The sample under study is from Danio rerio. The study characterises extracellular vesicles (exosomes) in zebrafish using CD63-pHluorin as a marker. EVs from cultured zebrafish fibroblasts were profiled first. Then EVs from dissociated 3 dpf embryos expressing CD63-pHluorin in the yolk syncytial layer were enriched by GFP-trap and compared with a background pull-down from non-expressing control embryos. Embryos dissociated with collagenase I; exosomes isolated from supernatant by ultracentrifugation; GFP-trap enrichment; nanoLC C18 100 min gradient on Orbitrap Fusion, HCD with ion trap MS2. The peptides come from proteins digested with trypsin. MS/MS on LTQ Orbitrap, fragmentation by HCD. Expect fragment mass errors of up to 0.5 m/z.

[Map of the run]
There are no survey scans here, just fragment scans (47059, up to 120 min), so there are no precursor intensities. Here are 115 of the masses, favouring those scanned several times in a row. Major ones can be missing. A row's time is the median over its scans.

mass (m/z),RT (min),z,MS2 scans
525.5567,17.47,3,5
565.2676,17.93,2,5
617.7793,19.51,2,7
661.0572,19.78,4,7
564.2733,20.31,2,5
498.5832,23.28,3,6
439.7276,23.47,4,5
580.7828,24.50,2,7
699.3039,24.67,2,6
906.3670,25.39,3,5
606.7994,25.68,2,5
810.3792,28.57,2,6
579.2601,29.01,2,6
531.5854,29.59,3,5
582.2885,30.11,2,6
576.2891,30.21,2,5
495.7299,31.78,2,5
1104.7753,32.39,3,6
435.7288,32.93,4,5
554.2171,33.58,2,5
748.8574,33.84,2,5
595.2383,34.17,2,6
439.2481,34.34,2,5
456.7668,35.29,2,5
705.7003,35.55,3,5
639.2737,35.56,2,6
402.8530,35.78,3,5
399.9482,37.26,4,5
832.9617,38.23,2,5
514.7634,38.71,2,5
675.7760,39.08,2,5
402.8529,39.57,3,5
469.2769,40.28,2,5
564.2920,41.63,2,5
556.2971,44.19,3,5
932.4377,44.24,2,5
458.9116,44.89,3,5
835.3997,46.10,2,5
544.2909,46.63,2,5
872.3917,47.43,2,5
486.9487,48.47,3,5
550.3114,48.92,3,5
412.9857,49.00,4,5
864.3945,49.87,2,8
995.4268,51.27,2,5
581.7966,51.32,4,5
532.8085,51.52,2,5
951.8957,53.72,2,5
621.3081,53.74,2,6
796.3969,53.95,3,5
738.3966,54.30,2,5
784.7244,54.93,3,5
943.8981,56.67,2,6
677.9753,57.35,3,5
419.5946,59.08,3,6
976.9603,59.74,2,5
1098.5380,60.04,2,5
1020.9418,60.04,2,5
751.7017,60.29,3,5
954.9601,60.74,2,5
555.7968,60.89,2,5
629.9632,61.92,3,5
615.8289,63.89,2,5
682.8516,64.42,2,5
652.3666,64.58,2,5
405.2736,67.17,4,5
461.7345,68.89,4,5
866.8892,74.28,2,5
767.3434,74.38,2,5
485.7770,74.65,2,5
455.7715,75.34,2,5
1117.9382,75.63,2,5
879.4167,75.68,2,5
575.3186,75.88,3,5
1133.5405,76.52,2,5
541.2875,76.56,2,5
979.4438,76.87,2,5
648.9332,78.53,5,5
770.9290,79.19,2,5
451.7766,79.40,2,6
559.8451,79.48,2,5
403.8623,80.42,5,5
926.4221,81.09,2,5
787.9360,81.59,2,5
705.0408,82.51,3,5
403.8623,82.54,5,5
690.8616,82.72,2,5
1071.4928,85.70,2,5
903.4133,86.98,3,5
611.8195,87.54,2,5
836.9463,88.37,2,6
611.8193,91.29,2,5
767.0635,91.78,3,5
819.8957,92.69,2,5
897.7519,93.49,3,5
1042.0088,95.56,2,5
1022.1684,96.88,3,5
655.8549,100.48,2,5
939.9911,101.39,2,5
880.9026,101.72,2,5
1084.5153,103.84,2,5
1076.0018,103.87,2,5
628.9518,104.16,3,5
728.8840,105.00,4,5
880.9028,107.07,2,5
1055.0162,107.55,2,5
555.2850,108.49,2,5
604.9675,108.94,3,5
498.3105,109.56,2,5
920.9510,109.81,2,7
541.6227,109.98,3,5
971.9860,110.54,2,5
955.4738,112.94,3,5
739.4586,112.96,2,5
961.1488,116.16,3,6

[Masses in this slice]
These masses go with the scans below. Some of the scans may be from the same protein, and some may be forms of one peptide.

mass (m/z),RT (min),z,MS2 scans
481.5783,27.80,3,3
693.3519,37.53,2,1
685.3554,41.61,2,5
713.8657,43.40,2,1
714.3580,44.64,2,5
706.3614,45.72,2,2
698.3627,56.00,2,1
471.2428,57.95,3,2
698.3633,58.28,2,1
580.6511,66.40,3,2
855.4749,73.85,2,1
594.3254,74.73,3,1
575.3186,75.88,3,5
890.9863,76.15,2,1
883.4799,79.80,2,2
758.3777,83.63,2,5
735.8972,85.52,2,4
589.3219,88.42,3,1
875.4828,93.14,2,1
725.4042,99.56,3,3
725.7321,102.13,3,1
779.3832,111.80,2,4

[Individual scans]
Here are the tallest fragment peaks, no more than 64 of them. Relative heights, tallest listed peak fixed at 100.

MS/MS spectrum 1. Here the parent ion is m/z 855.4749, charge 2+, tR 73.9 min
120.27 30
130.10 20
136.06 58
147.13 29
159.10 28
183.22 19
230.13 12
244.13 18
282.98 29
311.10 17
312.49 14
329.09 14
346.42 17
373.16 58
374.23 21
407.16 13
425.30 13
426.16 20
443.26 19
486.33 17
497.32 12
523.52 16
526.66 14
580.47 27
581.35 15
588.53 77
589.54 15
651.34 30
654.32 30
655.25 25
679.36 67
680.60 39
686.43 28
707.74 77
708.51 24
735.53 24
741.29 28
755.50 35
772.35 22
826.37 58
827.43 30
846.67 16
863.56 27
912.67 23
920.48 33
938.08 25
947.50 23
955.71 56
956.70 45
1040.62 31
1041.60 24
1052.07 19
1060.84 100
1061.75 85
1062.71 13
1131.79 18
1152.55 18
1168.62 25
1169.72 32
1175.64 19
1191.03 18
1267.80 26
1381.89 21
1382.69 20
Fragment matches: y1 +K at 147.13 | y3 +PE at 373.16 | y4 +L at 486.33 | y6 +PA at 654.32 | y7 +T at 755.50 | y10 +ATI at 1040.62 | y11 +Q at 1168.62 | y12 +V at 1267.80 | y13 +N at 1381.89 | b3 +AAS at 230.13 | b4 +V at 329.09 | b5 +N at 443.26 | b10 at 955.71 | y1-NH3 at 130.10 | b4-H2O at 311.10 | b5-H2O at 425.30 | b5-NH3 at 426.16 | b8 or y14++ at 741.29 | precursor-H2O++ at 846.67 | y3 13C at 374.23 | y10 13C at 1041.60
Ranking:
1. AASVNVQATITPALPEK - 0.99
Source protein: Vitellogenin 1 (vtg1, Q1LWN2)

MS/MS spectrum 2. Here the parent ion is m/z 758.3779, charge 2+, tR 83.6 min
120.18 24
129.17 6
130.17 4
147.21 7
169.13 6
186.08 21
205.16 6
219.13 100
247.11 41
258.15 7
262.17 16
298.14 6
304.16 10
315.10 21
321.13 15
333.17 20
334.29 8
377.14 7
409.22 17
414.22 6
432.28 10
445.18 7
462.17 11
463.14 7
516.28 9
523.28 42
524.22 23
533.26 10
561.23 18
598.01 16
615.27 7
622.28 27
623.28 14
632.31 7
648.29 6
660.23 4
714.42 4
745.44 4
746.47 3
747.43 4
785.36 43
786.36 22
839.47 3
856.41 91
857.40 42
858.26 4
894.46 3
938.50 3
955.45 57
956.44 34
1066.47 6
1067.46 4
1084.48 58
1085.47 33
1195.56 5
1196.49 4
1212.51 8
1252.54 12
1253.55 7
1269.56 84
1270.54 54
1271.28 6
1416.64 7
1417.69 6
Fragment matches: y1 +K at 147.21 | y2 +D at 262.17 | y3 +F at 409.22 | y4 +N at 523.28 | y5 +V at 622.28 | y6 +Y at 785.36 | y7 +A at 856.41 | y8 +V at 955.45 | y9 +E at 1084.48 | y10 +Q at 1212.51 | y11 +G at 1269.56 | y12 +F at 1416.64 | b2 +VF at 247.11 | b3 +G at 304.16 | b4 +Q at 432.28 | b5 +E at 561.23 | b6 +V at 660.23 | b8 +AY at 894.46 | y1-H2O at 129.17 | y7-NH3 at 839.47 | y8-NH3 at 938.50 | y9-H2O at 1066.47 | y10-NH3 at 1195.56 | y10-H2O++ at 598.01 | y11-NH3 at 1252.54 | b4-H2O at 414.22 | b7-NH3 at 714.42 | a2 at 219.13 | a5 at 533.26 | a6 at 632.31 | immonium F at 120.18 | y5 13C at 623.28 | y6 13C at 786.36 | y7 13C at 857.40 | y8 13C at 956.44 | y9 13C at 1085.47 | y10-NH3 13C at 1196.49 | y11-NH3 13C at 1253.55 | y11 13C at 1270.54 | y12 13C at 1417.69
Ranking:
1. VFGQEVAYVNFDK - 0.99
Source protein: Vitellogenin 1 (vtg1, Q1LWN2)

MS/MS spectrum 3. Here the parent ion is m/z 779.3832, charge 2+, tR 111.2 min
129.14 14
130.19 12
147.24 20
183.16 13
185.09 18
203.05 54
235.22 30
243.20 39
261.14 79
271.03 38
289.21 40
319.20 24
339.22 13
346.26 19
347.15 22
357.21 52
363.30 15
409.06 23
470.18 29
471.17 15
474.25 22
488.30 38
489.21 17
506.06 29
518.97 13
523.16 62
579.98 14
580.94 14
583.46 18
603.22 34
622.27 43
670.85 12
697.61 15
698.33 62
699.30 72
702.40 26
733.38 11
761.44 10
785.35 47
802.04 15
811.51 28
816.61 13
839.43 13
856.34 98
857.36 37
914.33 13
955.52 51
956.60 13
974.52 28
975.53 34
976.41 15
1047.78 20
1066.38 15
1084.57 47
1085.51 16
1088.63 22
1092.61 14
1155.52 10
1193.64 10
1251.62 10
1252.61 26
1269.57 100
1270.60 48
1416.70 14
Compared with scan 2, this peptide measures about 42.01 Da heavier. The peaks in common include that scan's y4, y5, y6, y7, y8, y9, y11 and y12. Moved by the same mass: that scan's b2 to 289.21, b3 to 346.26, b4 to 474.25, b5 to 603.22, b6 to 702.40.
Fragment matches: y3 +FDK at 409.06 | y4 +N at 523.16 | y5 +V at 622.27 | y6 +Y at 785.35 | y7 +A at 856.34 | y8 +V at 955.52 | y9 +E at 1084.57 | y11 +GQ at 1269.57 | y12 +F at 1416.70 | b2 +[Acetyl]-VF at 289.21 | b3 +G at 346.26 | b4 +Q at 474.25 | b5 +E at 603.22 | b6 +V at 702.40 | y1-H2O at 129.14 | y7-NH3 at 839.43 | y11-H2O at 1251.62 | y11-NH3 at 1252.61 | b2-H2O at 271.03 | a2 at 261.14 | y7 13C at 857.36 | y8 13C at 956.60 | y9 13C at 1085.51 | y11 13C at 1270.60
Ranking:
1. [Acetyl]-VFGQEVAYVNFDK - 0.85
Source protein: Vitellogenin 1 (vtg1, Q1LWN2)

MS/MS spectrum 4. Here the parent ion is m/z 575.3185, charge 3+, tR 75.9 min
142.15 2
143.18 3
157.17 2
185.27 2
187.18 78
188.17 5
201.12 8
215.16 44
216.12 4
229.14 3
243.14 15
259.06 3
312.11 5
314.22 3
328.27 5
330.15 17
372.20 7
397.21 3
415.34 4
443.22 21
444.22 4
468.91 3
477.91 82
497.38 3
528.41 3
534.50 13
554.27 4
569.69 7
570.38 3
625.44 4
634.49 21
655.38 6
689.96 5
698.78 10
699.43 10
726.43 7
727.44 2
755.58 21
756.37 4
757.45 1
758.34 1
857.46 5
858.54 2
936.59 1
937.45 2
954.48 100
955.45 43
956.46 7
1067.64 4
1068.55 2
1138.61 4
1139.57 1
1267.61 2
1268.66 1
Fragment matches: y3++ +KPR at 201.12 | y4 +P at 497.38 | y5 +G at 554.27 | y6 +T at 655.38 | y7 +A at 726.43 | y8 +M at 857.46 | y9 +P at 954.48 | y9++ at 477.91 | y10 +I at 1067.64 | y10++ at 534.50 | y11 +A at 1138.61 | y12 +E at 1267.61 | y12++ at 634.49 | y13++ +E at 698.78 | y14++ +I at 755.58 | b2 +TI at 215.16 | y1-H2O at 157.17 | y9-H2O++ at 468.91 | y12-H2O++ at 625.44 | y13-H2O++ at 689.96 | a2 at 187.18 | y7 13C at 727.44 | y8 13C at 858.54 | y9 13C at 955.45 | y10 13C at 1068.55 | y11 13C at 1139.57 | y12 13C at 1268.66
Ranking:
1. TIIEEAIPMATGPKPR - 0.99
Source protein: Vitellogenin 1 (vtg1, Q1LWN2)

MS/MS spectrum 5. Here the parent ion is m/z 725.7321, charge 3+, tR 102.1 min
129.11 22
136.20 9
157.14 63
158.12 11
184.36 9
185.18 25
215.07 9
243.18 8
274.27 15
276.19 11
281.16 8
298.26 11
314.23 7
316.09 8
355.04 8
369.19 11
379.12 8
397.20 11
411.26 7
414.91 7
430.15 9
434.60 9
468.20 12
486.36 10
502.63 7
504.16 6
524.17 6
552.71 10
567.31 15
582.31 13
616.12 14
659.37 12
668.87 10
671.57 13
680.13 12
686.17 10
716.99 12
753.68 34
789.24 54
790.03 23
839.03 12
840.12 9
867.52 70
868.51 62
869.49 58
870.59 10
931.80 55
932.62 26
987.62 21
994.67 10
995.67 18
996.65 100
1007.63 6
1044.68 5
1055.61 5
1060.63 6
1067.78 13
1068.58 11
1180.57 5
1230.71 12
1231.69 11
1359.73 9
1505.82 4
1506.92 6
Fragment matches: y2 +VR at 274.27 | y8 at 868.51 | y9 +K at 996.65 | y10 +A at 1067.78 | y11 +Y at 1230.71 | y11++ at 616.12 | y11+++ at 411.26 | y12 +Q[Deamidated] at 1359.73 | y13 +F at 1506.92 | y13++ at 753.68 | y14++ +A at 789.24 | y15++ +V at 839.03 | y16++ +G at 867.52 | y17++ +E at 931.80 | b2 +AL at 185.18 | y12-H2O++ at 671.57 | a2 or y1-H2O at 157.14 | immonium Y at 136.20 | y10 13C at 1068.58 | y11 13C at 1231.69
Ranking:
1. ALQEGVAFQ[Deamidated]YAKPLLAAEVR - 0.90
Source protein: Vitellogenin 1 (vtg1, Q1LWN2)

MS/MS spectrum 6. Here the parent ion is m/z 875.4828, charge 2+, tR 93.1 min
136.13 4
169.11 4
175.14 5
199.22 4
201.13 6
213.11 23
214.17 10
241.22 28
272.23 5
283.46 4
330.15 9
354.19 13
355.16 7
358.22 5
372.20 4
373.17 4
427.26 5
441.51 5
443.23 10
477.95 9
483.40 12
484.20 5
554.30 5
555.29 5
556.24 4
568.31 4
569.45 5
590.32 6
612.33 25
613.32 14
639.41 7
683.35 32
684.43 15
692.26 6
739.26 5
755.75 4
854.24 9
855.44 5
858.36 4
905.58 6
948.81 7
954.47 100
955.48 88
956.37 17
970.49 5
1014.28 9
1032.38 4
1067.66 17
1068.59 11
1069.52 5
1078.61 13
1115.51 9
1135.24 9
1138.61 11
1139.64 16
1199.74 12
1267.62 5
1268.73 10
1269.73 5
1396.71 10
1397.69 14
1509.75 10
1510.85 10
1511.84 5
Relative to scan 4, this peptide measures about 26.02 Da heavier. Recurring here: scan 4's y5, y9, y9++, y10, y11 and y12. Shifted by that mass: that scan's b2 to 241.22.
Fragment matches: y1 +R at 175.14 | y2 +P at 272.23 | y5 +GPK at 554.30 | y9 at 954.47 | y9++ at 477.95 | y10 +I at 1067.66 | y11 +A at 1138.61 | y12 +E at 1267.62 | y13 +E at 1396.71 | y14 +I at 1509.75 | b2 +[Delta:H(2)C(2)]-TI at 241.22 | b3 +I at 354.19 | b4 +E at 483.40 | b5 +E at 612.33 | b6 +A at 683.35 | a2 at 213.11 | b6 13C at 684.43 | y10 13C at 1068.59 | y14 13C at 1510.85
Ranking:
1. [Delta:H(2)C(2)]-TIIEEAIPMATGPKPR - 0.90
Source protein: Vitellogenin 1 (vtg1, Q1LWN2)

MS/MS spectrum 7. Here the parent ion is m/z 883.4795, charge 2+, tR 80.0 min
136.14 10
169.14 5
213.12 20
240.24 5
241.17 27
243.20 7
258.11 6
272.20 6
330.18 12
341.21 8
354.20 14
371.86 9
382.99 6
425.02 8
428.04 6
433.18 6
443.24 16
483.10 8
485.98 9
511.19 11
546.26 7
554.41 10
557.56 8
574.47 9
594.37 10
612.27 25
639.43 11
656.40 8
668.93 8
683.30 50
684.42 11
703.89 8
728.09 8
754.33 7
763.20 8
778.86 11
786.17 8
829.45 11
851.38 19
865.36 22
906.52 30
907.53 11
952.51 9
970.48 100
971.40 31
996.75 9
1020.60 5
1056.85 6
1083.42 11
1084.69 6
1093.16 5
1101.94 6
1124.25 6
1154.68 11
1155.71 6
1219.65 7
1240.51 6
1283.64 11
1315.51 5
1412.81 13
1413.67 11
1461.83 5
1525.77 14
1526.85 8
Compared with scan 6, the neutral mass is about 15.99 Da heavier. Shared peaks include scan 6's b2, b3, b5, b6, y2 and y5. Moved by the same mass, divided by the ion's charge: that scan's y9 to 970.48, y9++ to 485.98, y10 to 1083.42, y11 to 1154.68, y12 to 1283.64.
Fragment matches: y2 +PR at 272.20 | y5 +GPK at 554.41 | y9 at 970.48 | y9++ at 485.98 | y10 +I at 1083.42 | y11 +A at 1154.68 | y12 +E at 1283.64 | y13 +E at 1412.81 | y14 +I at 1525.77 | b2 +[Delta:H(2)C(2)]-TI at 241.17 | b3 +I at 354.20 | b5 +EE at 612.27 | b6 +A at 683.30 | y9-H2O at 952.51 | y14-H2O++ at 754.33 | b5-H2O at 594.37 | a2 at 213.12 | b6 13C at 684.42 | y9 13C at 971.40 | y11 13C at 1155.71 | y13 13C at 1413.67 | y14 13C at 1526.85
Ranking:
1. [Delta:H(2)C(2)]-TIIEEAIPM[Oxidation]ATGPKPR - 0.85
Source protein: Vitellogenin 1 (vtg1, Q1LWN2)

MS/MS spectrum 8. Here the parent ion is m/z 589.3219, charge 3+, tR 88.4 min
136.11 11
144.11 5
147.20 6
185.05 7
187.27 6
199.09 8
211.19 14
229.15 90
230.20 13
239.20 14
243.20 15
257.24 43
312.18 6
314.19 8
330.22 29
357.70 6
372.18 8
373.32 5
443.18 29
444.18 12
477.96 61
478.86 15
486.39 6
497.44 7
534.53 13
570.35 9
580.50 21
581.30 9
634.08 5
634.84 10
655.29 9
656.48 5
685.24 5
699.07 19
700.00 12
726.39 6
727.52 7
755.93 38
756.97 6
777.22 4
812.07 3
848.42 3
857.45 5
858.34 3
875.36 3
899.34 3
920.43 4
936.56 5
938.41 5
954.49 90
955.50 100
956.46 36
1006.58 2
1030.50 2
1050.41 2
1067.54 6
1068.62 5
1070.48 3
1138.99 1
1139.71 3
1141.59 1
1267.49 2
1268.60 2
Against scan 4, the neutral mass is about 42.01 Da heavier. Recurring here: scan 4's y8, y9, y9++, y10, y10++, y12, y12++ and y13++. Moved by the same mass: that scan's b2 to 257.24.
Fragment matches: y4 at 497.44 | y6 +TG at 655.29 | y7 +A at 726.39 | y8 +M at 857.45 | y9 +P at 954.49 | y9++ at 477.96 | y10 +I at 1067.54 | y10++ at 534.53 | y12 +EA at 1267.49 | y12++ at 634.84 | y13++ +E at 699.07 | y15++ +II at 812.07 | b1 +[Acetyl]-T at 144.11 | b2 +I at 257.24 | y9-H2O at 936.56 | b2-H2O at 239.20 | a2 at 229.15 | y8 13C at 858.34 | y10 13C at 1068.62
Ranking:
1. [Acetyl]-TIIEEAIPMATGPKPR - 0.85
Source protein: Vitellogenin 1 (vtg1, Q1LWN2)

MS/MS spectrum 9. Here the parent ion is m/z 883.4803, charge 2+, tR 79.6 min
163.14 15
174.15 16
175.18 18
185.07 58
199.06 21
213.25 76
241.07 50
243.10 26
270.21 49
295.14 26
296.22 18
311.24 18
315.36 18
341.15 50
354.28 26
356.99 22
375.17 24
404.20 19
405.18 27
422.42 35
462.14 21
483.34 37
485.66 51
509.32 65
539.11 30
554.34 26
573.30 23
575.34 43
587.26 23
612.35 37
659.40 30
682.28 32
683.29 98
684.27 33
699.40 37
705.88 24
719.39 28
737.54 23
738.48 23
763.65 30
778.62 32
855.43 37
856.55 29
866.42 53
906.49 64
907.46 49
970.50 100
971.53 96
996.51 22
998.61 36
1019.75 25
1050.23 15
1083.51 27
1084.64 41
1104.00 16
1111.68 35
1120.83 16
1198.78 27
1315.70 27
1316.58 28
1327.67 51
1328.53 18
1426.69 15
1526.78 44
The same precursor as scan 7 and at about the same time. Recurring here: that scan's b2, b3, b5, b6, y5, y9, y9++ and y10.
Fragment matches: y1 +R at 175.18 | y5 at 554.34 | y9 at 970.50 | y9++ at 485.66 | y10 +I at 1083.51 | y14++ at 763.65 | b2 +[Delta:H(2)C(2)]-TI at 241.07 | b3 +I at 354.28 | b4 +E at 483.34 | b5 +E at 612.35 | b6 +A at 683.29 | b10 at 1111.68 | a2 at 213.25 | b6 13C at 684.27
Ranking:
1. [Delta:H(2)C(2)]-TIIEEAIPM[Oxidation]ATGPKPR - 0.85
Source protein: Vitellogenin 1 (vtg1, Q1LWN2)

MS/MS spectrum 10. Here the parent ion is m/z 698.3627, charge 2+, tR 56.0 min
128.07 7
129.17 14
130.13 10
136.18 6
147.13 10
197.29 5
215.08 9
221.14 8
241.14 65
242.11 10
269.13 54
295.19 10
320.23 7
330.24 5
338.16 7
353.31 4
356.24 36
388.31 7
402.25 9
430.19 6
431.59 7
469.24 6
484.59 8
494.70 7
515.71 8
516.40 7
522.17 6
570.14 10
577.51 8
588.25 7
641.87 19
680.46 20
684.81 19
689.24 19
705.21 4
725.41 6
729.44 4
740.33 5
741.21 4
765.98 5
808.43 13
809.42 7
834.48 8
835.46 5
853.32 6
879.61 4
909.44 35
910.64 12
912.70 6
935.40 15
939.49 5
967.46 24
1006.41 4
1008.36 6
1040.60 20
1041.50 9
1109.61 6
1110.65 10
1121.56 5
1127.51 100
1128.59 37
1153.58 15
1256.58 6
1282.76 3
Fragment matches: y1 +K at 147.13 | y3 +LK at 388.31 | y4 +Q at 516.40 | y6 +YE at 808.43 | y7 +T at 909.44 | y8 +M at 1040.60 | y9 +S at 1127.51 | y10 +E at 1256.58 | b2 +[Delta:H(2)C(2)]-LE at 269.13 | b3 +S at 356.24 | b5 +MT at 588.25 | b8 +YEQ at 1008.36 | b9 +L at 1121.56 | y1-H2O at 129.17 | y9-H2O at 1109.61 | b3-H2O at 338.16 | b4-H2O at 469.24 | b5-H2O at 570.14 | a2 at 241.14 | precursor-H2O++ at 689.24 | immonium Y at 136.18 | y6 13C at 809.42 | y7 13C at 910.64 | y8 13C at 1041.50 | y9 13C at 1128.59
Ranking:
1. [Delta:H(2)C(2)]-LESMTYEQLKK - 0.70
Source protein: Vitellogenin 1 (vtg1, Q1LWN2), if the peptide is right

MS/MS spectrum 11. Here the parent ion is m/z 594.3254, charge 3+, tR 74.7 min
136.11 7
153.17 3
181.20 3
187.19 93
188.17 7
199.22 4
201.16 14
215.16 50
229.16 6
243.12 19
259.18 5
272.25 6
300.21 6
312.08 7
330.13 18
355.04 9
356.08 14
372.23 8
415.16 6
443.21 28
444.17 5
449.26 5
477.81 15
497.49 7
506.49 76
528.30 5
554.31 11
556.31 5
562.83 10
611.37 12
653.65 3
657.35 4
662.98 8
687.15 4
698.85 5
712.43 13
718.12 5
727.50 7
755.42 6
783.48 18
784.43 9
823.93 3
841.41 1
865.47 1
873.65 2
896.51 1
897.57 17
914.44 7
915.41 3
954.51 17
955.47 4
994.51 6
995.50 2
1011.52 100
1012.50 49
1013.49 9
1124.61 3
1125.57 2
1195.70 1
Against scan 4, this peptide measures about 57.02 Da heavier. Recurring here: that scan's b2. Moved by the same mass: scan 4's y4 to 554.31, y5 to 611.37, y6 to 712.43, y7 to 783.48, y8 to 914.44.
Fragment matches: y2 +PR at 272.25 | y4 +PK[Carbamidomethyl] at 554.31 | y5 +G at 611.37 | y6 +T at 712.43 | y7 +A at 783.48 | y8 +M at 914.44 | y9 +P at 1011.52 | y9++ at 506.49 | y10 +I at 1124.61 | y10++ at 562.83 | y11 +A at 1195.70 | y13++ +EE at 727.50 | b2 +TI at 215.16 | b6 at 657.35 | b14++ at 755.42 | y8-NH3 at 897.57 | y9-NH3 at 994.51 | a2 at 187.19 | a3 at 300.21 | y7 13C at 784.43 | y8 13C at 915.41 | y9-NH3 13C at 995.50 | y9 13C at 1012.50 | y10 13C at 1125.57
Ranking:
1. TIIEEAIPMATGPK[Carbamidomethyl]PR - 0.85
Source protein: Vitellogenin 1 (vtg1, Q1LWN2)

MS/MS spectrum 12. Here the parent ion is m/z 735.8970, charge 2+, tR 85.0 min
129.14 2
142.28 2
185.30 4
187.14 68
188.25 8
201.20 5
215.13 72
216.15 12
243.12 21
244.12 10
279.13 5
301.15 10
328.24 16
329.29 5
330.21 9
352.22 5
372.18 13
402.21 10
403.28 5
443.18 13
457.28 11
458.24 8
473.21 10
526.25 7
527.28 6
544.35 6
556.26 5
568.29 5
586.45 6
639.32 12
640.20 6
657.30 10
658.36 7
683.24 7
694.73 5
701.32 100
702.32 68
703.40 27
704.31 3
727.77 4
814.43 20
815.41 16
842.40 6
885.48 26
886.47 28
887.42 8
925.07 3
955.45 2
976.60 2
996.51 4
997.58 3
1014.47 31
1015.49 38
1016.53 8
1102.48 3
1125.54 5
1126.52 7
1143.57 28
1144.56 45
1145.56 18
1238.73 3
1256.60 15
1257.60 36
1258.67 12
Against scan 4, this peptide measures about 253.15 Da lighter. The peaks in common include that scan's b2. Moved by the same mass: scan 4's y4 to 244.12 (y2 here), y5 to 301.15 (y3 here), y6 to 402.21 (y4 here), y7 to 473.21 (y5 here), y9 to 701.32 (y7 here).
Fragment matches: y2 +PK at 244.12 | y3 +G at 301.15 | y4 +T at 402.21 | y5 +A at 473.21 | y7 +PM at 701.32 | y8 +I at 814.43 | y9 +A at 885.48 | y9++ at 443.18 | y10 +E at 1014.47 | y11 +E at 1143.57 | y12 +I at 1256.60 | b2 +TI at 215.13 | b3 +I at 328.24 | b4 +E at 457.28 | b6 +EA at 657.30 | y1-H2O at 129.14 | y10-H2O at 996.51 | y11-H2O at 1125.54 | y11-NH3 at 1126.52 | y12-H2O at 1238.73 | b5-H2O at 568.29 | b6-H2O at 639.32 | a2 at 187.14 | b6-H2O 13C at 640.20
Ranking:
1. TIIEEAIPMATGPK - 0.99
Source protein: Vitellogenin 1 (vtg1, Q1LWN2)

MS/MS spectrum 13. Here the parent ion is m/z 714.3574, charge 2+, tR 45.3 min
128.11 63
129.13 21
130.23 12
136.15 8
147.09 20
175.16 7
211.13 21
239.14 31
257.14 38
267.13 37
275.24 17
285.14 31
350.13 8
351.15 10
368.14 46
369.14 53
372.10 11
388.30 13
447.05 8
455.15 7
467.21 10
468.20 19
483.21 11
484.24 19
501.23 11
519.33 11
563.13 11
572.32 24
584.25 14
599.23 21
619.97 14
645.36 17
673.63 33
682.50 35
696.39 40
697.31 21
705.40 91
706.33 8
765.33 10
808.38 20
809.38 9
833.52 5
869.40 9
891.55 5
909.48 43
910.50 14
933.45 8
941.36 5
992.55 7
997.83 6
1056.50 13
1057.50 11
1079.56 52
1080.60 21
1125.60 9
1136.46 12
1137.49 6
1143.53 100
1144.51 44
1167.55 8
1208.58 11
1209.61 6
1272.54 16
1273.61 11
Fragment matches: y1 +K at 147.09 | y2 +K at 275.24 | y3 +L at 388.30 | y5 +EQ at 645.36 | y6 +Y at 808.38 | y7 +T at 909.48 | y7++ at 455.15 | y8 +M[Oxidation] at 1056.50 | y9 +S at 1143.53 | y9++ at 572.32 | y10 +E at 1272.54 | b2 +[Acetyl]-LE at 285.14 | b3 +S at 372.10 | b4 +M[Oxidation] at 519.33 | y7-H2O at 891.55 | b2-H2O at 267.13 | b4-H2O at 501.23 | b6-H2O at 765.33 | b9-NH3 at 1136.46 | a1 at 128.11 | a2 at 257.14 | precursor-H2O++ at 705.40 | immonium Y at 136.15 | y6 13C at 809.38 | y7 13C at 910.50 | b9-NH3 13C at 1137.49 | y9 13C at 1144.51 | y10 13C at 1273.61
Ranking:
1. [Acetyl]-LESM[Oxidation]TYEQLKK - 0.85
Source protein: Vitellogenin 1 (vtg1, Q1LWN2)

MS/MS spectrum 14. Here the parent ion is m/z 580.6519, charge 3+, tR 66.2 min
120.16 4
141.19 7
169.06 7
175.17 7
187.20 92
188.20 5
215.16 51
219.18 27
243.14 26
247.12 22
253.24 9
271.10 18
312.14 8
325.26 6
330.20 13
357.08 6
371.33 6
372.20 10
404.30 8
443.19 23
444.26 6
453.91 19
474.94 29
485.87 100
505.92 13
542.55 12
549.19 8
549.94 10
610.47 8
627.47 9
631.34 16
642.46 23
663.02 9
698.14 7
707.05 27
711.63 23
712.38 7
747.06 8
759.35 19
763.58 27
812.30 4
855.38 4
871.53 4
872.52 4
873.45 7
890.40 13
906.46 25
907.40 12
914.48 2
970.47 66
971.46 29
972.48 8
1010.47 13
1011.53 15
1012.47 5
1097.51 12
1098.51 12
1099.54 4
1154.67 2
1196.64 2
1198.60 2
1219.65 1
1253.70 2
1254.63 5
Against scan 4, this peptide measures about 16.00 Da heavier. Shared peaks include that scan's b2. Moved by the same mass, divided by the ion's charge: scan 4's y8 to 873.45, y9 to 970.47, y9++ to 485.87, y10++ to 542.55, y11 to 1154.67.
Fragment matches: y1 +R at 175.17 | y8 at 873.45 | y9 +P at 970.47 | y9++ at 485.87 | y10++ +I at 542.55 | y11 +A at 1154.67 | y12++ +E at 642.46 | y13++ +E at 707.05 | y14++ +I at 763.58 | b2 +TI at 215.16 | y8-H2O at 855.38 | a2 at 187.20 | y9 13C at 971.46
Ranking:
1. TIIEEAIPM[Oxidation]ATGPKPR - 0.55
2. TIIEEAIPMATGPKP[Oxidation]R - 0.15
The doubt is over which residue is modified.
Source protein: Vitellogenin 1 (vtg1, Q1LWN2), if the peptide is right

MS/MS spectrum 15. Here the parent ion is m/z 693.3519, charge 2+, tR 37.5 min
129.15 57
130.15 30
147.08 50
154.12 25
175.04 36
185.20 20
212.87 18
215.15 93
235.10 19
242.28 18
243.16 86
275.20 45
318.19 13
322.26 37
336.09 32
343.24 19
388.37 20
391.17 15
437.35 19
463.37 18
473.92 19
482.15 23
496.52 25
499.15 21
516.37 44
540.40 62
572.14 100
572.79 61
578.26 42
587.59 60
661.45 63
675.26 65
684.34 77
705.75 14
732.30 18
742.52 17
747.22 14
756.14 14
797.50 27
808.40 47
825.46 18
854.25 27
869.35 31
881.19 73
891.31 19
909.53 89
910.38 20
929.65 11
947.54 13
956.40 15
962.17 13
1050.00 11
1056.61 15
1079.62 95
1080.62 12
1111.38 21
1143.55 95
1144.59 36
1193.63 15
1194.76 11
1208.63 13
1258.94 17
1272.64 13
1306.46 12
Compared with scan 13, the neutral mass is about 42.01 Da lighter. The peaks in common include that scan's y2, y3, y6, y7, y8, y9, y9++ and y10. Shifted by that mass: that scan's b2 to 243.16.
Fragment matches: y1 +K at 147.08 | y2 +K at 275.20 | y3 +L at 388.37 | y4 +Q at 516.37 | y6 +YE at 808.40 | y7 +T at 909.53 | y8 +M[Oxidation] at 1056.61 | y9 +S at 1143.55 | y9++ at 572.14 | y10 +E at 1272.64 | b2 +LE at 243.16 | b5 +SM[Oxidation]T at 578.26 | b9 at 1111.38 | y1-H2O at 129.15 | a2 at 215.15 | precursor-H2O++ at 684.34 | y7 13C at 910.38 | y9 13C at 1144.59
Ranking:
1. LESM[Oxidation]TYEQLKK - 0.99
Source protein: Vitellogenin 1 (vtg1, Q1LWN2)

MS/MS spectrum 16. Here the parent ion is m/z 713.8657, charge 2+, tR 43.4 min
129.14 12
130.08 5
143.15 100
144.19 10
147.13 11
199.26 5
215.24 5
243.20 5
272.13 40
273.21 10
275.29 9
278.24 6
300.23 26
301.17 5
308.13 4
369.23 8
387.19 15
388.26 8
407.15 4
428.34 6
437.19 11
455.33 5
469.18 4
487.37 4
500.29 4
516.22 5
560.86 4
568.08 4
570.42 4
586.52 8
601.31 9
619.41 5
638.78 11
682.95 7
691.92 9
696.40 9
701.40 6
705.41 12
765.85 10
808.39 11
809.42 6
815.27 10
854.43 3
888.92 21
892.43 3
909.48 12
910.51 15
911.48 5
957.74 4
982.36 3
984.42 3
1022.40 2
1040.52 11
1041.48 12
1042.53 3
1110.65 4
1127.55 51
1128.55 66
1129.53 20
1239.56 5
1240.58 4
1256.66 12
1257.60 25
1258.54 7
Compared with scan 15, the neutral mass is about 41.03 Da heavier. Shared peaks include scan 15's y1, y2, y3, y4, y6 and y7. Moved by the same mass: that scan's b5 to 619.41.
Fragment matches: y1 +K at 147.13 | y2 +K at 275.29 | y3 +L at 388.26 | y4 +Q at 516.22 | y6 +YE at 808.39 | y7 +T at 909.48 | y7++ at 455.33 | y8 +M at 1040.52 | y9 +S at 1127.55 | y10 +E at 1256.66 | b2 +[Carbamidomethyl]-LE at 300.23 | b3 +S at 387.19 | b5 +MT at 619.41 | y1-H2O at 129.14 | y7-NH3 at 892.43 | y10-NH3 at 1239.56 | b3-H2O at 369.23 | b4-H2O at 500.29 | b5-H2O at 601.31 | b8-NH3 at 1022.40 | a1 at 143.15 | a2 at 272.13 | y6 13C at 809.42 | y10-NH3 13C at 1240.58
Ranking:
1. [Carbamidomethyl]-LESMTYEQLKK - 0.85
Source protein: Vitellogenin 1 (vtg1, Q1LWN2)

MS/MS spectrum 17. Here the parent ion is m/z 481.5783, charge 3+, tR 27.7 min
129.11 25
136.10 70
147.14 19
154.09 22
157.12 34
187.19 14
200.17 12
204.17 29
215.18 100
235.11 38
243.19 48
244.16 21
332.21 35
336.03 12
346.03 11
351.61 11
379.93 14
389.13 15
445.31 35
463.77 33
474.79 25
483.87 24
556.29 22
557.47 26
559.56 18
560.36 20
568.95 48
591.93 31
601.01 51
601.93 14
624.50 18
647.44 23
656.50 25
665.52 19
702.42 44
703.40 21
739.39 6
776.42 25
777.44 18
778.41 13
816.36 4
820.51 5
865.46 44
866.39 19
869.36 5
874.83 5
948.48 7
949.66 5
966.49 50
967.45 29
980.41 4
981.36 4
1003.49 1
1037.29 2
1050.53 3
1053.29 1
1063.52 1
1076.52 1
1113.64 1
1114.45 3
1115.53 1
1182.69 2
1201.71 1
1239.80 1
Against scan 15, this peptide measures about 57.02 Da heavier. The peaks in common include that scan's b2 and y1. Moved by the same mass: that scan's y2 to 332.21, y3 to 445.31, y6 to 865.46, y7 to 966.49, y8 to 1113.64.
Fragment matches: y1 +K at 147.14 | y2 +K[Carbamidomethyl] at 332.21 | y3 +L at 445.31 | y5 +EQ at 702.42 | y5++ at 351.61 | y5+++ at 235.11 | y6 +Y at 865.46 | y7 +T at 966.49 | y7++ at 483.87 | y8 +M[Oxidation] at 1113.64 | y8++ at 557.47 | y9++ +S at 601.01 | y10++ +E at 665.52 | b2 +LE at 243.19 | y1-H2O at 129.11 | y7-H2O at 948.48 | y7-H2O++ at 474.79 | y9-H2O++ at 591.93 | y10-H2O++ at 656.50 | b8-H2O at 980.41 | b8-NH3 at 981.36 | a2 at 215.18 | b9++ or y4-NH3 at 556.29 | immonium Y at 136.10 | y5 13C at 703.40 | y6 13C at 866.39 | y7-H2O 13C at 949.66 | y7 13C at 967.45
Ranking:
1. LESM[Oxidation]TYEQLK[Carbamidomethyl]K - 0.65
2. LESM[Oxidation]TYEQLKK[Carbamidomethyl] - 0.05
The doubt is over which residue is modified.
Source protein: Vitellogenin 1 (vtg1, Q1LWN2), if the peptide is right

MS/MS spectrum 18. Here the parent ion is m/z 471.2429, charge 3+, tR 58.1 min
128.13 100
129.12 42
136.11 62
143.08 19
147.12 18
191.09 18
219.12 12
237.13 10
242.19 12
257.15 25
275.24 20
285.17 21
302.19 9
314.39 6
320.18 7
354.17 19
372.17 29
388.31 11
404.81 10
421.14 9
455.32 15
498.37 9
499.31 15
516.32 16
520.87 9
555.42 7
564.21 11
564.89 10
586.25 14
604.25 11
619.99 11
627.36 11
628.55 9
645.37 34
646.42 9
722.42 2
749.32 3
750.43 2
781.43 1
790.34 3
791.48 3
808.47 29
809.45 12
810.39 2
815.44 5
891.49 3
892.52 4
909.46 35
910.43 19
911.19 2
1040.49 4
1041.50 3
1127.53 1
Relative to scan 16, the neutral mass is about 15.01 Da lighter. Recurring here: that scan's y2, y3, y4, y6, y7, y7++, y8 and y9. Moved by the same mass: that scan's b2 to 285.17, b3 to 372.17, b5 to 604.25.
Fragment matches: y1 +K at 147.12 | y2 +K at 275.24 | y3 +L at 388.31 | y4 +Q at 516.32 | y5 +E at 645.37 | y6 +Y at 808.47 | y6++ at 404.81 | y7 +T at 909.46 | y7++ at 455.32 | y8 +M at 1040.49 | y8++ at 520.87 | y9 +S at 1127.53 | y9++ at 564.21 | b2 +[Acetyl]-LE at 285.17 | b2++ at 143.08 | b3 +S at 372.17 | b5 +MT at 604.25 | y4-H2O at 498.37 | y4-NH3 at 499.31 | y5-H2O at 627.36 | y5-H2O++ at 314.39 | y6-NH3 at 791.48 | y7-H2O at 891.49 | y7-NH3 at 892.52 | y9-H2O++ at 555.42 | y10-H2O++ at 619.99 | b3-H2O at 354.17 | b5-H2O at 586.25 | b6-H2O at 749.32 | a1 at 128.13 | a2 or y2-H2O at 257.15 | immonium Y at 136.11 | y5 13C at 646.42 | b6-H2O 13C at 750.43 | y6 13C at 809.45 | y7 13C at 910.43 | y8 13C at 1041.50
Ranking:
1. [Acetyl]-LESMTYEQLKK - 0.90
Source protein: Vitellogenin 1 (vtg1, Q1LWN2)

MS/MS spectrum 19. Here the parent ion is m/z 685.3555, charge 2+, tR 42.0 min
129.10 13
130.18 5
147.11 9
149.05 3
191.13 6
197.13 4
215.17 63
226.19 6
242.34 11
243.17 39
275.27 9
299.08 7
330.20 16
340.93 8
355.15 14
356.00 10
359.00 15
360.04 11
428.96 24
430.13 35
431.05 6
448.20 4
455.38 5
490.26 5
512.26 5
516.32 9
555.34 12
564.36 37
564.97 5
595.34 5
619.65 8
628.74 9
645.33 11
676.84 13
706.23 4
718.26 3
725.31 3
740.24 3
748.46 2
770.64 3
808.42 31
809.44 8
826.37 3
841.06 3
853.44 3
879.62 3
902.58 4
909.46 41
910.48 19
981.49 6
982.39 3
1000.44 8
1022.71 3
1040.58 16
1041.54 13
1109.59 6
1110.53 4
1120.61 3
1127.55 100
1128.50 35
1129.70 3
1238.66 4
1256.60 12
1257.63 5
Relative to scan 16, this peptide measures about 57.02 Da lighter. The peaks in common include that scan's y2, y4, y6, y7, y7++, y8, y9 and y10. Moved by the same mass: scan 16's b2 to 243.17, b3 to 330.20.
Fragment matches: y1 +K at 147.11 | y2 +K at 275.27 | y4 +QL at 516.32 | y5 +E at 645.33 | y6 +Y at 808.42 | y7 +T at 909.46 | y7++ at 455.38 | y8 +M at 1040.58 | y9 +S at 1127.55 | y9++ at 564.36 | y10 +E at 1256.60 | y10++ at 628.74 | b2 +LE at 243.17 | b3 +S at 330.20 | b6 +MTY at 725.31 | b8 +EQ at 982.39 | y1-H2O at 129.10 | y9-H2O at 1109.59 | y9-H2O++ at 555.34 | y10-H2O at 1238.66 | a2 at 215.17 | a7 at 826.37 | y6 13C at 809.44 | y7 13C at 910.48 | y8 13C at 1041.54 | y9 13C at 1128.50 | y10 13C at 1257.63
Ranking:
1. LESMTYEQLKK - 0.99
Source protein: Vitellogenin 1 (vtg1, Q1LWN2)

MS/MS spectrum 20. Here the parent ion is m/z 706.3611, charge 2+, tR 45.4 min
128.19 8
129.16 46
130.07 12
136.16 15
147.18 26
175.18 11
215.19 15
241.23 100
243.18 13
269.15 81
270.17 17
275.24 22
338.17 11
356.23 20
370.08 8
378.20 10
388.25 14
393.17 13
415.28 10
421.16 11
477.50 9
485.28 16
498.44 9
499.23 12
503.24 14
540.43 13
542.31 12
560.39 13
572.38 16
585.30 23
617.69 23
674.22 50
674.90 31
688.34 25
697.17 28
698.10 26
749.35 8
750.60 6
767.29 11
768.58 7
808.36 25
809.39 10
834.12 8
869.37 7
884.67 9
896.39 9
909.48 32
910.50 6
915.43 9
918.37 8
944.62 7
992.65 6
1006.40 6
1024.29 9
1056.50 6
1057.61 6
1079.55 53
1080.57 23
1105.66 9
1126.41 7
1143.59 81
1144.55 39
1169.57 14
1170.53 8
Against scan 15, this peptide measures about 26.02 Da heavier. Shared peaks include scan 15's y1, y2, y3, y6, y7, y8, y9 and y9++. Shifted by that mass: scan 15's b2 to 269.15.
Fragment matches: y1 +K at 147.18 | y2 +K at 275.24 | y3 +L at 388.25 | y6 +YEQ at 808.36 | y7 +T at 909.48 | y8 +M[Oxidation] at 1056.50 | y9 +S at 1143.59 | y9++ at 572.38 | b2 +[Delta:H(2)C(2)]-LE at 269.15 | b3 +S at 356.23 | b4 +M[Oxidation] at 503.24 | b6 +TY at 767.29 | b7 +E at 896.39 | y1-H2O at 129.16 | y4-H2O at 498.44 | y9-NH3 at 1126.41 | b3-H2O at 338.17 | b4-H2O at 485.28 | b6-H2O at 749.35 | b8-H2O at 1006.40 | a2 at 241.23 | immonium Y at 136.16 | y6 13C at 809.39 | y7 13C at 910.50 | y9 13C at 1144.55
Ranking:
1. [Delta:H(2)C(2)]-LESM[Oxidation]TYEQLKK - 0.85
Source protein: Vitellogenin 1 (vtg1, Q1LWN2)

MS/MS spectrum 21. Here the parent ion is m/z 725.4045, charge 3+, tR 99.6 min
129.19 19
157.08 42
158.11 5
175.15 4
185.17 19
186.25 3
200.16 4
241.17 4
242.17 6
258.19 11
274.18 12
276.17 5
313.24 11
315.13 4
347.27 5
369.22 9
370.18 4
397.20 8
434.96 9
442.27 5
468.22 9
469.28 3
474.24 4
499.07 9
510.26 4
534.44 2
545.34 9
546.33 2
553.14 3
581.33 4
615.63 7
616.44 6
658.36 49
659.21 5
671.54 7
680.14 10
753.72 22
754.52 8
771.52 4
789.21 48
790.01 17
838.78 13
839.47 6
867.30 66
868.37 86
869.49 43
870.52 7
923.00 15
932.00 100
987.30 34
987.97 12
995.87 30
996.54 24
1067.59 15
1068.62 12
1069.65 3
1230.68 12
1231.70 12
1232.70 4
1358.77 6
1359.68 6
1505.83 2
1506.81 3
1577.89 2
Relative to scan 5, the neutral mass is about 0.98 Da lighter. Recurring here: scan 5's y9, y10, y11, y13++, y14++, y15++, y16++ and y17++.
Fragment matches: y1 +R at 175.15 | y2 +V at 274.18 | y4 +AE at 474.24 | y5 +A at 545.34 | y6 +L at 658.36 | y7 +L at 771.52 | y8 +P at 868.37 | y8++ at 434.96 | y9 +K at 996.54 | y10 +A at 1067.59 | y10++ at 534.44 | y11 +Y at 1230.68 | y12 +Q at 1358.77 | y12++ at 680.14 | y13 +F at 1505.83 | y13++ at 753.72 | y14++ +A at 789.21 | y15++ +V at 838.78 | y16++ +G at 867.30 | y17++ +E at 932.00 | y18++ +Q at 995.87 | b2 +AL at 185.17 | b3 +Q at 313.24 | b4 +E at 442.27 | a2 or y1-H2O at 157.08 | b5 or y9++ at 499.07 | y17-NH3++ or y17-H2O++ at 923.00 | y5 13C at 546.33 | y6 13C at 659.21 | y8 13C at 869.49 | y10 13C at 1068.62 | y11 13C at 1231.70 | y12 13C at 1359.68
Ranking:
1. ALQEGVAFQYAKPLLAAEVR - 0.99
Source protein: Vitellogenin 1 (vtg1, Q1LWN2)

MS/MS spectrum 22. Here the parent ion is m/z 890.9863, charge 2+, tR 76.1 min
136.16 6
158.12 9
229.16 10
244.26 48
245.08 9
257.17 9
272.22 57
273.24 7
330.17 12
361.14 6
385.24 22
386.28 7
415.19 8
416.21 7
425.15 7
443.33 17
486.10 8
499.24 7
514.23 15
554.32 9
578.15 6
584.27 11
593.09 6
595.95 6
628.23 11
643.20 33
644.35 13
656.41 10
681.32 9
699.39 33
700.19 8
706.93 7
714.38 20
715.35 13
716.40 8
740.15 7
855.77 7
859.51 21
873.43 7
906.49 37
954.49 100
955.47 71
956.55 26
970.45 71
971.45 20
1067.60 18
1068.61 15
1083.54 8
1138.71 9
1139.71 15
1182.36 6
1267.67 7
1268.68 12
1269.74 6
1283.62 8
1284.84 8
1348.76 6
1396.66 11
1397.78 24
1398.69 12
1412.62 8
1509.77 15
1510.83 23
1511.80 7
Compared with scan 4, the neutral mass is about 57.02 Da heavier. Recurring here: that scan's y5, y9, y10, y11 and y12.
Fragment matches: y5 at 554.32 | y9 at 954.49 | y10 +I at 1067.60 | y11 +A at 1138.71 | y12 +E at 1267.67 | y13 +E at 1396.66 | b3 +[Carbamidomethyl]-TII at 385.24 | b4 +E at 514.23 | b5 +E at 643.20 | b6 +A at 714.38 | y1-NH3 at 158.12 | b8-H2O at 906.49 | a2 at 244.26 | y2 or b2 at 272.22 | y14 or b14 at 1509.77 | b3 13C at 386.28 | b5 13C at 644.35 | y9 13C at 955.47 | y10 13C at 1068.61
Ranking:
1. [Carbamidomethyl]-TIIEEAIPMATGPKPR - 0.70
Source protein: Vitellogenin 1 (vtg1, Q1LWN2), if the peptide is right

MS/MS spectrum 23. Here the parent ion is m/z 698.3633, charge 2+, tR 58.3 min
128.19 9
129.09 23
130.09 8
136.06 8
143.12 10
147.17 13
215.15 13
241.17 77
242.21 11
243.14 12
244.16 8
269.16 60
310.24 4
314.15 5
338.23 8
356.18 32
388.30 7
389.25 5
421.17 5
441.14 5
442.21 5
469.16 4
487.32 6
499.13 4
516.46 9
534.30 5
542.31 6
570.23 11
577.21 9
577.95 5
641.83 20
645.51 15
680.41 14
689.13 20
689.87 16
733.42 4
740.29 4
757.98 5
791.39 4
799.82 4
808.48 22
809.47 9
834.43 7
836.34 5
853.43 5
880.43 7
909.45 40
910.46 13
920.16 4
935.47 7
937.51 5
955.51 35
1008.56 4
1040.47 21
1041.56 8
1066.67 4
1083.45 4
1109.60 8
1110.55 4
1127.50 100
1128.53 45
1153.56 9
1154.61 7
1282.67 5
Fragment matches: nothing assigned
Ranking: no peptide assigned

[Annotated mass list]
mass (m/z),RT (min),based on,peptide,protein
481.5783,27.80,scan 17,LESM[Oxidation]TYEQLK[Carbamidomethyl]K (uncertain),"vtg1, if the peptide is right"
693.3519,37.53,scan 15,LESM[Oxidation]TYEQLKK,vtg1
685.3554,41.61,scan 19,LESMTYEQLKK,vtg1
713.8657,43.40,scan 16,[Carbamidomethyl]-LESMTYEQLKK,vtg1
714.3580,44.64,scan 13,[Acetyl]-LESM[Oxidation]TYEQLKK,vtg1
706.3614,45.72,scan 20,[Delta:H(2)C(2)]-LESM[Oxidation]TYEQLKK,vtg1
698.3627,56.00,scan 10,[Delta:H(2)C(2)]-LESMTYEQLKK (uncertain),"vtg1, if the peptide is right"
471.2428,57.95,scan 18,[Acetyl]-LESMTYEQLKK,vtg1
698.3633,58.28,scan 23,unknown,-
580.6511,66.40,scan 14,TIIEEAIPM[Oxidation]ATGPKPR (uncertain),"vtg1, if the peptide is right"
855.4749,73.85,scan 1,AASVNVQATITPALPEK,vtg1
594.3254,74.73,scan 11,TIIEEAIPMATGPK[Carbamidomethyl]PR,vtg1
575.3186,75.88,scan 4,TIIEEAIPMATGPKPR,vtg1
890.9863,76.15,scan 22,[Carbamidomethyl]-TIIEEAIPMATGPKPR (uncertain),"vtg1, if the peptide is right"
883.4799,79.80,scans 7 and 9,[Delta:H(2)C(2)]-TIIEEAIPM[Oxidation]ATGPKPR,vtg1
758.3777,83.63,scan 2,VFGQEVAYVNFDK,vtg1
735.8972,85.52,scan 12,TIIEEAIPMATGPK,vtg1
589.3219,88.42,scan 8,[Acetyl]-TIIEEAIPMATGPKPR,vtg1
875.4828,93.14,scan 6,[Delta:H(2)C(2)]-TIIEEAIPMATGPKPR,vtg1
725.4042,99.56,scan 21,ALQEGVAFQYAKPLLAAEVR,vtg1
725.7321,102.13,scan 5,ALQEGVAFQ[Deamidated]YAKPLLAAEVR,vtg1
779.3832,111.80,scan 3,[Acetyl]-VFGQEVAYVNFDK,vtg1

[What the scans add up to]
- Scans 1, 2, 3, 4, 5, 6, 7, 8, 9, 11, 12, 13, 15, 16, 18, 19, 20 and 21: 6 peptides of Vitellogenin 1 (vtg1, Q1LWN2). These scans cover residues 733-761, 770-789 and 811-838 of its 1362 residues. Scans 10, 14, 17 and 22 may belong here too.